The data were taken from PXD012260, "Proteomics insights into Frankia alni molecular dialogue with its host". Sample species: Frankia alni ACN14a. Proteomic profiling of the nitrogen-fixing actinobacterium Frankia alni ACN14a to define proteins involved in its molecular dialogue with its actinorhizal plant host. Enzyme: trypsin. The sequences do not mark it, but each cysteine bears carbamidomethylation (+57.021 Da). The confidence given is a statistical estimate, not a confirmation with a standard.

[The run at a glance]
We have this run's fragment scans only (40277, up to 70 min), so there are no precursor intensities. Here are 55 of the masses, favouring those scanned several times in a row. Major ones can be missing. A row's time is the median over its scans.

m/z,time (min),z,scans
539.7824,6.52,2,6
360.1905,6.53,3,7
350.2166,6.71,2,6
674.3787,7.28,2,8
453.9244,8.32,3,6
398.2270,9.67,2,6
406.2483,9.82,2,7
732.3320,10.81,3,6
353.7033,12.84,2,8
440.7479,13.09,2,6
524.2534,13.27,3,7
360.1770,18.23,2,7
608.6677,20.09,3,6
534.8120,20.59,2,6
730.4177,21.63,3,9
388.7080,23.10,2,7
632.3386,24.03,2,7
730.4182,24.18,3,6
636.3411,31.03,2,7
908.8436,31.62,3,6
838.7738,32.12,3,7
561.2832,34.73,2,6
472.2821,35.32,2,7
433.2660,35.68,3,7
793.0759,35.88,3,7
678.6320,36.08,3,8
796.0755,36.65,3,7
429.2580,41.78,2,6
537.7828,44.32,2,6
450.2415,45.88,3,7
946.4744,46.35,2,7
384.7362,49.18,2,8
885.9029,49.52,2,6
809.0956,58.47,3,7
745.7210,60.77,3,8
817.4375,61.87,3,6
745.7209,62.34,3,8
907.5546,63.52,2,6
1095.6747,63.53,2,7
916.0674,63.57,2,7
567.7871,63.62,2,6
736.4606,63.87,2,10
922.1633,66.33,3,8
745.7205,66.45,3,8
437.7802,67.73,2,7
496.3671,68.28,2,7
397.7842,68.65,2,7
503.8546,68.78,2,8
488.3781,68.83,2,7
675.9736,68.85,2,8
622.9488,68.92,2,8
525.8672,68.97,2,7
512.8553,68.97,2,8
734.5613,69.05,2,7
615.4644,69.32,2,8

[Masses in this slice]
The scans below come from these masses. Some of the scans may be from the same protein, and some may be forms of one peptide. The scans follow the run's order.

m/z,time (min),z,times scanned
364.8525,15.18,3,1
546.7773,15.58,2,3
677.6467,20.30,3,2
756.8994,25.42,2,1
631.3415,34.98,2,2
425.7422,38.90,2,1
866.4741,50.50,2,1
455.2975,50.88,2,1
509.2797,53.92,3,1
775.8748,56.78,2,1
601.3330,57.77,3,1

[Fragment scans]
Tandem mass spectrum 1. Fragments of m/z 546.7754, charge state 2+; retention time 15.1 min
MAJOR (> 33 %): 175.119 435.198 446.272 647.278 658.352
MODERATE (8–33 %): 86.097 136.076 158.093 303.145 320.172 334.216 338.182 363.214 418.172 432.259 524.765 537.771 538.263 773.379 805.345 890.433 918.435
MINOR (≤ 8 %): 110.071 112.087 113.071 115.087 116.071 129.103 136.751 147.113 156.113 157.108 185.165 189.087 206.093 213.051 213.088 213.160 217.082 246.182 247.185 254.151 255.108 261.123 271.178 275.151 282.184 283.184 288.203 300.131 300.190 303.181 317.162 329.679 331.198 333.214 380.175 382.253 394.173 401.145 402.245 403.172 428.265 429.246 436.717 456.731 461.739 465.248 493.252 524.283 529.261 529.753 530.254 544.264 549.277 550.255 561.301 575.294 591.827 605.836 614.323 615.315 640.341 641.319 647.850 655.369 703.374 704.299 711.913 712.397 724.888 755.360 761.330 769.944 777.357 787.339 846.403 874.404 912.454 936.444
Interpretation: YRDPDGTIR
Estimated confidence: confident
Peak assignments: 86.097 [immonium L/I], 112.087 [immonium R-NH3], 136.076 [immonium Y], 157.108 [y1-H2O], 158.093 [y1-NH3], 175.119 [y1], 213.088 [int DP], 271.178 [y2-NH3], 288.203 [y2], 303.145 [b2-NH3], 320.172 [b2], 329.679 [y6^2+], 394.173 [b7-H2O^2+], 418.172 [b3-NH3], 428.265 [y4-H2O], 429.246 [y4-NH3], 435.198 [b3], 446.272 [y4], 456.731 [y8-NH3^2+], 465.248 [y8^2+], 537.771 [precursor-H2O^2+], 538.263 [precursor-NH3^2+], 561.301 [y5], 640.341 [y6-H2O], 641.319 [y6-NH3], 647.278 [b5], 658.352 [y6], 704.299 [b6], 773.379 [y7], 777.357 [a7], 787.339 [b7-H2O], 805.345 [b7], 890.433 [a8], 912.454 [y8-NH3], 918.435 [b8]

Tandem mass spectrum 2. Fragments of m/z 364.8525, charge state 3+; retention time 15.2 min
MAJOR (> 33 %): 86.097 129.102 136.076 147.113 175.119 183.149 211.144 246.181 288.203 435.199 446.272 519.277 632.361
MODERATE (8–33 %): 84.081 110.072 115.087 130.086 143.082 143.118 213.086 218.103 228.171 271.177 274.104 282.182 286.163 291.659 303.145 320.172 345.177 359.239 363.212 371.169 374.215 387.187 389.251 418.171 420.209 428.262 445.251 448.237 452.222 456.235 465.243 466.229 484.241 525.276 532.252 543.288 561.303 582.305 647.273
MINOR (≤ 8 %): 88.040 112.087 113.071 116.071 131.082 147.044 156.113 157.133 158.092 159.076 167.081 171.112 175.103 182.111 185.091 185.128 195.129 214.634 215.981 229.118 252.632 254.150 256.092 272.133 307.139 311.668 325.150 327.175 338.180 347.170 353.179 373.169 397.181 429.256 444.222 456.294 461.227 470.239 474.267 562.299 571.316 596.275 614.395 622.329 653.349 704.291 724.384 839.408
The same neutral mass as scan 1, in a different charge state and at about the same time. Recurring here: that scan's b2, b3, b5, y1, y2, y4, y5 and y8^2+.
Interpretation: YRDPDGTIR
Estimated confidence: confident
Peak assignments: 86.097 [immonium L/I], 88.040 [immonium D], 112.087 [immonium R-NH3], 131.082 [int GT-CO], 136.076 [immonium Y], 158.092 [y1-NH3], 159.076 [int GT], 175.119 [y1], 185.091 [int DP-CO], 195.129 [y3^2+], 213.086 [int DP], 214.634 [y4-H2O^2+], 218.103 [b3^2+], 256.092 [int DGT-H2O], 271.177 [y2-NH3], 272.133 [int RD], 274.104 [int DGT], 288.203 [y2], 303.145 [b2-NH3], 320.172 [b2], 387.187 [int DGTI], 389.251 [y3], 418.171 [b3-NH3], 428.262 [y4-H2O], 435.199 [b3], 446.272 [y4], 456.235 [y8-H2O^2+], 465.243 [y8^2+], 532.252 [b4], 543.288 [y5-H2O], 561.303 [y5], 647.273 [b5]
Probably co-isolated: PLASDVK (2+, m/z 365.21): 147.113 [y1], 211.144 [b2], 246.181 [y2], 282.182 [b3], 484.241 [b5], 519.277 [y5], 632.361 [y6]

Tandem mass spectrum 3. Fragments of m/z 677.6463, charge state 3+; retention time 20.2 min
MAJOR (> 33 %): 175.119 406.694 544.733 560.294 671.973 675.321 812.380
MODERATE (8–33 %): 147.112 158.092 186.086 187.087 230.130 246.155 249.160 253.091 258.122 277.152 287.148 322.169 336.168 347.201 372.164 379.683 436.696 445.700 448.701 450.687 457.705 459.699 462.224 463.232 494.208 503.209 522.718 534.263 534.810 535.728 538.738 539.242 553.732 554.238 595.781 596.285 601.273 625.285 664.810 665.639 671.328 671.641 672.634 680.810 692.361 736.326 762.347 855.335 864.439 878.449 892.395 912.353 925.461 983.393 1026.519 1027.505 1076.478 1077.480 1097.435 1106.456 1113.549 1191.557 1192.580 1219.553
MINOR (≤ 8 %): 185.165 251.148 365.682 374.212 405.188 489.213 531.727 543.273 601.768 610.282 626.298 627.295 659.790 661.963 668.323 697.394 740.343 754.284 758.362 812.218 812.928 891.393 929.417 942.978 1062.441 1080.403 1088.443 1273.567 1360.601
Interpretation: FRETHSCSTLHDWQAR
Estimated confidence: confident
Peak assignments: 158.092 [y1-NH3], 175.119 [y1], 246.155 [y2], 251.148 [int LH], 253.091 [int HD], 287.148 [b2-NH3], 336.168 [b5^2+], 374.212 [y3], 379.683 [b6^2+], 406.694 [y6^2+], 450.687 [b7-H2O^2+], 459.699 [b7^2+], 463.232 [y7^2+], 494.208 [b8-H2O^2+], 503.209 [b8^2+], 534.263 [b4], 543.273 [y4-NH3], 544.733 [b9-H2O^2+], 553.732 [b9^2+], 554.238 [b9^2+ iso1], 560.294 [y4], 601.273 [b10-H2O^2+], 601.768 [b10-NH3^2+], 610.282 [b10^2+], 671.328 [b5], 671.641 [precursor-H2O^3+], 671.973 [precursor-NH3^3+], 675.321 [y5], 680.810 [y11^2+], 736.326 [b12^2+], 740.343 [b6-H2O], 758.362 [b6], 812.380 [y6], 925.461 [y7], 1026.519 [y8], 1088.443 [b9-H2O], 1106.456 [b9], 1113.549 [y9], 1191.557 [a10], 1219.553 [b10], 1273.567 [y10], 1360.601 [y11]

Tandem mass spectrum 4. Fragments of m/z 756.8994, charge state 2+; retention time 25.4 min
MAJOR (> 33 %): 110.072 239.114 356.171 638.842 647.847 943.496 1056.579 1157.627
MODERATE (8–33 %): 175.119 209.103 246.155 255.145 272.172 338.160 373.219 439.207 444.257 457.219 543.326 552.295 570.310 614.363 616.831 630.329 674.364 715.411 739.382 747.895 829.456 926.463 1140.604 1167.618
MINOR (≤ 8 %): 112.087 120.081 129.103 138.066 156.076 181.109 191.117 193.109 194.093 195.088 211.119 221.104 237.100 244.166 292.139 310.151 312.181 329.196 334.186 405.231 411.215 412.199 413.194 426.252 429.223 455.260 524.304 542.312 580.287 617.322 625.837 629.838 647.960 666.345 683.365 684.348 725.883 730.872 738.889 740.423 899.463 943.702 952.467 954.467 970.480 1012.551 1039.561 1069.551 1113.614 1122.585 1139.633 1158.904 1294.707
Interpretation: FAHTLNNTAVATPR
Estimated confidence: confident
Peak assignments: 110.072 [immonium H], 112.087 [immonium R-NH3], 120.081 [immonium F], 175.119 [y1], 181.109 [int AH-CO], 191.117 [a2], 209.103 [int AH], 211.119 [int HT-CO], 221.104 [int HT-H2O], 239.114 [int HT], 255.145 [y2-NH3], 272.172 [y2], 292.139 [int AHT-H2O], 310.151 [int AHT], 338.160 [b3-H2O], 356.171 [b3], 373.219 [y3], 426.252 [y4-H2O], 429.223 [a4], 439.207 [b4-H2O], 444.257 [y4], 457.219 [b4], 542.312 [a5], 543.326 [y5], 552.295 [b5-H2O], 570.310 [b5], 614.363 [y6], 638.842 [y12-H2O^2+], 647.847 [y12^2+], 666.345 [b6-H2O], 674.364 [y13-H2O^2+], 683.365 [y13^2+], 684.348 [b6], 715.411 [y7], 747.895 [precursor-H2O^2+], 829.456 [y8], 926.463 [y9-NH3], 943.496 [y9], 952.467 [b9-H2O], 970.480 [b9], 1039.561 [y10-NH3], 1056.579 [y10], 1069.551 [b10], 1140.604 [y11-NH3], 1157.627 [y11]

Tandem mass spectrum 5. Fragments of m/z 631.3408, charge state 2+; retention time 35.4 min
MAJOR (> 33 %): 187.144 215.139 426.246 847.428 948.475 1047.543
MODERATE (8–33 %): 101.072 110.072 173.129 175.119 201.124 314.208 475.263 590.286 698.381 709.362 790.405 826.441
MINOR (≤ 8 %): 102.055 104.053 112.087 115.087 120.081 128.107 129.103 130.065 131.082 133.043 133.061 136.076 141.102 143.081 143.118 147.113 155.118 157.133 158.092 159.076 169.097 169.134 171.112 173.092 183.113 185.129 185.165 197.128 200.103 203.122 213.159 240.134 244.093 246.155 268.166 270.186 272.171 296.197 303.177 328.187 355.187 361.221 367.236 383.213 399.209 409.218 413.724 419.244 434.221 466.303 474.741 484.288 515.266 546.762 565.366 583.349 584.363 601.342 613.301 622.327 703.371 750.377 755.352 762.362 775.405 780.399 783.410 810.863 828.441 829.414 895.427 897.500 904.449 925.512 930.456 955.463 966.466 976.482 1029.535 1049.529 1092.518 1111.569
Interpretation: TLVTGSLDNSVR
Estimated confidence: confident
Peak assignments: 112.087 [immonium R-NH3], 131.082 [int TG-CO], 158.092 [y1-NH3], 159.076 [int TG], 173.129 [int VT-CO], 175.119 [y1], 183.113 [int VT-H2O], 185.165 [int LV-CO], 187.144 [a2], 197.128 [b2-H2O], 201.124 [int VT], 213.159 [int LV], 215.139 [b2], 296.197 [b3-H2O], 314.208 [b3], 361.221 [y3], 474.741 [y9^2+], 475.263 [y4], 515.266 [y10-H2O^2+], 590.286 [y5], 703.371 [y6], 790.405 [y7], 829.414 [y8-H2O], 847.428 [y8], 930.456 [y9-H2O], 948.475 [y9], 1029.535 [y10-H2O], 1047.543 [y10]

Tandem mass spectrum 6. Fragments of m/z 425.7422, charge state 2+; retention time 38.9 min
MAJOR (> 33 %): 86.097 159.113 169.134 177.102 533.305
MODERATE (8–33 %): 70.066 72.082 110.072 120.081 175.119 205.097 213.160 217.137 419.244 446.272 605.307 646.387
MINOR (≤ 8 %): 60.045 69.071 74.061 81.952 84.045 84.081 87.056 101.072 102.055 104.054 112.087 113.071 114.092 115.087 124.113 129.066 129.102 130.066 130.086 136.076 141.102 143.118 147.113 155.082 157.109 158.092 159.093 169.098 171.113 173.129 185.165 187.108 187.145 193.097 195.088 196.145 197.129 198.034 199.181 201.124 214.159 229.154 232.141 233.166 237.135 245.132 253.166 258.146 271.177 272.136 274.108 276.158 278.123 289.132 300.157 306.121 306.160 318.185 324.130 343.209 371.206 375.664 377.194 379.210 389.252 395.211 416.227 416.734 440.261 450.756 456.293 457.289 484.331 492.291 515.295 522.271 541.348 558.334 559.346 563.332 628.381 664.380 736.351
Interpretation: GFLSGTIR
Estimated confidence: confident
Peak assignments: 60.045 [immonium S], 74.061 [immonium T], 86.097 [immonium L/I], 112.087 [immonium R-NH3], 120.081 [immonium F], 157.109 [y1-H2O], 158.092 [y1-NH3], 173.129 [int LS-CO], 175.119 [y1], 177.102 [a2], 201.124 [int LS], 205.097 [b2], 258.146 [int LSG], 271.177 [y2-NH3], 318.185 [b3], 389.252 [y3], 416.734 [precursor-H2O^2+], 446.272 [y4], 515.295 [y5-H2O], 533.305 [y5], 628.381 [y6-H2O], 646.387 [y6]

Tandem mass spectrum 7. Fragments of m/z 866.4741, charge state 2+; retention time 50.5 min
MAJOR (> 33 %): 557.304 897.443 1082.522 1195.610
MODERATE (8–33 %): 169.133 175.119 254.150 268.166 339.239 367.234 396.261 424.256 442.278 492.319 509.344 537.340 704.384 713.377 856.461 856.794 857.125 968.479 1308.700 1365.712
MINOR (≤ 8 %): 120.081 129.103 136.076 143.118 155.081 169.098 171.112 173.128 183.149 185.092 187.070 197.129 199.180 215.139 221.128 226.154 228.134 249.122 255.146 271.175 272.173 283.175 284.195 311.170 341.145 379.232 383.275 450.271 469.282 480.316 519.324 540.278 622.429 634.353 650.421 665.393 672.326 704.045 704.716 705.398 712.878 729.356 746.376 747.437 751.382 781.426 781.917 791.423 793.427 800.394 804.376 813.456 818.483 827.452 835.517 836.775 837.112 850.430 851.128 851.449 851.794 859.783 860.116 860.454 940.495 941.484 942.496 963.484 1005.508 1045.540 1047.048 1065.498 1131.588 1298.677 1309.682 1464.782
Interpretation: IGPVGLLNAPAGDPTSPR
Estimated confidence: confident
Peak assignments: 143.118 [a2], 155.081 [int GP], 169.098 [int AP], 169.133 [int PV-CO], 171.112 [b2], 175.119 [y1], 185.092 [int SP], 197.129 [int PV], 228.134 [int LN], 254.150 [int GPV], 255.146 [y2-NH3], 268.166 [b3], 272.173 [y2], 284.195 [int GLL], 311.170 [int GPVG], 339.239 [a4], 341.145 [int PAGD], 367.234 [b4], 396.261 [a5], 424.256 [b5], 480.316 [int PVGLL], 509.344 [a6], 519.324 [b6-H2O], 537.340 [b6], 540.278 [y5-NH3], 557.304 [y5], 622.429 [a7], 650.421 [b7], 672.326 [y6], 729.356 [y7], 747.437 [b8-NH3], 781.426 [y16^2+], 800.394 [y8], 818.483 [b9-NH3], 897.443 [y9], 968.479 [y10], 1065.498 [y11-NH3], 1082.522 [y11], 1195.610 [y12], 1308.700 [y13], 1365.712 [y14], 1464.782 [y15]

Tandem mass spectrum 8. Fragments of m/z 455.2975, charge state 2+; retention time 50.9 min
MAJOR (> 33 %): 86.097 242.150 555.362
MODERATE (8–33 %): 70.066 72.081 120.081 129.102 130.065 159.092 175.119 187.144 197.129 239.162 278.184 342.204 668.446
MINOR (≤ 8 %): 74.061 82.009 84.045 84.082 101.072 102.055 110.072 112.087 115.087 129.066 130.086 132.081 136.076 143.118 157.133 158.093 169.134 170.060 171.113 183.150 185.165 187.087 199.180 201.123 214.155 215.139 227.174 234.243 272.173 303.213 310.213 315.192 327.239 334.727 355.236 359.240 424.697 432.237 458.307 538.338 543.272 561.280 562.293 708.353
Interpretation: AGLLPVLAR
Estimated confidence: confident
Peak assignments: 70.066 [immonium P], 72.081 [immonium V], 86.097 [immonium L/I], 101.072 [a2], 112.087 [immonium R-NH3], 129.066 [b2], 143.118 [int GL-CO], 158.093 [y1-NH3], 169.134 [int PV-CO], 171.113 [int GL], 175.119 [y1], 197.129 [int PV], 199.180 [int LL-CO], 214.155 [a3], 227.174 [int LL], 242.150 [b3], 278.184 [y5^2+], 310.213 [int LPV], 327.239 [a4], 334.727 [y6^2+], 355.236 [b4], 359.240 [y3], 458.307 [y4], 538.338 [y5-NH3], 555.362 [y5], 668.446 [y6]

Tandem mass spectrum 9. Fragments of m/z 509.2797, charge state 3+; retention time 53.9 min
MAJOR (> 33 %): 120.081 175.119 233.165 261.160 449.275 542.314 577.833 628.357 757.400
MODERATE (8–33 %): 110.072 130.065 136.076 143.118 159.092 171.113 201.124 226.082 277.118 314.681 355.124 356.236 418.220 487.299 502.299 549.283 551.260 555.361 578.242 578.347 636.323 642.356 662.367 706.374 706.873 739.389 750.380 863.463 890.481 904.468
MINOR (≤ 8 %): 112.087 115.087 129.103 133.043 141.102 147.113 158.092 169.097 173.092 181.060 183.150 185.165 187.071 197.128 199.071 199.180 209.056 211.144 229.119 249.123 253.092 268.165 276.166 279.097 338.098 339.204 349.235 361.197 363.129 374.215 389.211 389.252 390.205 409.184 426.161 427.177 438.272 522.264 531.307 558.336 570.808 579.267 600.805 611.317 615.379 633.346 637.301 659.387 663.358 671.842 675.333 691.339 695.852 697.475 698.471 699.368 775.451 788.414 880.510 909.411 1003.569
Interpretation: LGVDHLDILCLTR selected as M+1
Estimated confidence: confident
Peak assignments: 110.072 [immonium H], 112.087 [immonium R-NH3], 133.043 [immonium C(cam)], 143.118 [a2], 158.092 [y1-NH3], 171.113 [b2], 175.119 [y1], 276.166 [y2], 389.252 [y3], 522.264 [b5], 549.283 [y4], 570.808 [y9^2+], 662.367 [y5], 706.374 [y12^2+], 706.873 [y12^2+ iso1], 750.380 [b7], 775.451 [y6], 863.463 [b8], 890.481 [y7], 1003.569 [y8]

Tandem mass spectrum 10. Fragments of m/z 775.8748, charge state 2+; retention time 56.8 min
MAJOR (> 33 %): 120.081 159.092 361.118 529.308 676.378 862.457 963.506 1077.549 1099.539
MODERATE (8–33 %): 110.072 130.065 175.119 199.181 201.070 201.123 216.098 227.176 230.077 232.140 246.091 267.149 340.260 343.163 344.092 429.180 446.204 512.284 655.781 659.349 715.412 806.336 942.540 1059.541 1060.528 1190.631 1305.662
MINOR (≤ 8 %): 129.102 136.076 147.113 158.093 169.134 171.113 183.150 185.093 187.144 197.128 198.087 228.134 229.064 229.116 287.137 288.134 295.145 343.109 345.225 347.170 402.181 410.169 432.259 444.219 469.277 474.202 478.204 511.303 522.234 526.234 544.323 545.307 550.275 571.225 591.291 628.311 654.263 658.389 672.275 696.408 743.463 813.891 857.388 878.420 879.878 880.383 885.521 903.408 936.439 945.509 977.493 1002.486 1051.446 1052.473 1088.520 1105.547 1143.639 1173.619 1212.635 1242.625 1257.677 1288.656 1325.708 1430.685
Interpretation: MNDINTWFPSLGR
Estimated confidence: confident
Peak assignments: 120.081 [immonium F], 158.093 [y1-NH3], 159.092 [immonium W], 171.113 [int LG], 175.119 [y1], 185.093 [int PS], 198.087 [int NT-H2O], 201.123 [int SL], 216.098 [int NT], 228.134 [int IN], 229.064 [b2-NH3], 229.116 [int DI], 230.077 [int ND], 232.140 [y2], 246.091 [b2], 288.134 [int TW], 343.109 [b3-H2O], 343.163 [int NDI], 344.092 [b3-NH3], 345.225 [y3], 361.118 [b3], 432.259 [y4], 446.204 [a4], 474.202 [b4], 511.303 [y5-H2O], 512.284 [y5-NH3], 529.308 [y5], 659.349 [y6-NH3], 676.378 [y6], 862.457 [y7], 963.506 [y8], 1059.541 [y9-H2O], 1060.528 [y9-NH3], 1077.549 [y9], 1190.631 [y10], 1305.662 [y11]

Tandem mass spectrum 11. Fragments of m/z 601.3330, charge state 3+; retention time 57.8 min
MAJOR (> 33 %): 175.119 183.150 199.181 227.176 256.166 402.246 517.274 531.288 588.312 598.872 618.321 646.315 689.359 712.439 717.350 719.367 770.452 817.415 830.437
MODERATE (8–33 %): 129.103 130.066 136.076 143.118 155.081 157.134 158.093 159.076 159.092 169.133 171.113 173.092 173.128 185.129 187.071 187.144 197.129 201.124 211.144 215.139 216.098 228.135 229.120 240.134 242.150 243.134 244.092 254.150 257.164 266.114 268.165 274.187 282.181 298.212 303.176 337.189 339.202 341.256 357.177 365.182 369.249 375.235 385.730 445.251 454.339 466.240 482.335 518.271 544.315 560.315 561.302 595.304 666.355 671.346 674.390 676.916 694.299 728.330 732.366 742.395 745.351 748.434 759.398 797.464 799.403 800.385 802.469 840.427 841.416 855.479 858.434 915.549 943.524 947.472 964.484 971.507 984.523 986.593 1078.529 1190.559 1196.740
Interpretation: LLAALLENFQTADGAVR
Estimated confidence: confident
Peak assignments: 158.093 [y1-NH3], 175.119 [y1], 199.181 [a2], 227.176 [b2], 228.135 [int GAV], 244.092 [int ADG], 256.166 [int LAA], 257.164 [y2-NH3], 274.187 [y2], 298.212 [b3], 341.256 [a4], 357.177 [int LEN], 369.249 [b4], 402.246 [y4], 454.339 [a5], 482.335 [b5], 517.274 [y5], 588.312 [y6], 671.346 [y7-H2O], 689.359 [y7], 799.403 [y8-H2O], 800.385 [y8-NH3], 817.415 [y8], 964.484 [y9], 1078.529 [y10]

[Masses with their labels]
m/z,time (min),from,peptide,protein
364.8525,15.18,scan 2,YRDPDGTIR,serS
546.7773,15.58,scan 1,YRDPDGTIR,serS
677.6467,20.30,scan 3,FRETHSCSTLHDWQAR,serS
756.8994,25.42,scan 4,FAHTLNNTAVATPR,serS
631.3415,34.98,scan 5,TLVTGSLDNSVR,Novel STAND NTPase 1 domain-containing protein (Q0RR24)
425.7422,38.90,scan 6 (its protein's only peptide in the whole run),GFLSGTIR,Aldo/keto reductase (Q0RIE4) (rests on one peptide)
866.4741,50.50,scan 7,IGPVGLLNAPAGDPTSPR,Novel STAND NTPase 1 domain-containing protein (Q0RR24)
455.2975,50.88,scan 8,AGLLPVLAR,Novel STAND NTPase 1 domain-containing protein (Q0RR24)
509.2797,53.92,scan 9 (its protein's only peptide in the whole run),LGVDHLDILCLTR selected as M+1,Aldo/keto reductase (Q0RIE4) (rests on one peptide)
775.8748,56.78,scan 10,MNDINTWFPSLGR,serS
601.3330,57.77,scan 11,LLAALLENFQTADGAVR,serS

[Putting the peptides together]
- Scans 1, 2, 3, 4, 10 and 11: 5 peptides of Serine--tRNA ligase (serS, Q0RNT4). These scans cover residues 344-372 and 378-417 of its 432 residues.
- Scans 5, 7 and 8: 3 peptides of Novel STAND NTPase 1 domain-containing protein (FRAAL1339, Q0RR24). These scans cover residues 157-165, 847-864 and 1251-1262 of its 1350 residues.
- Scans 6 and 9: 2 peptides of Aldo/keto reductase (FRAAL4083, Q0RIE4). These scans cover residues 124-136 and 219-226 of its 340 residues.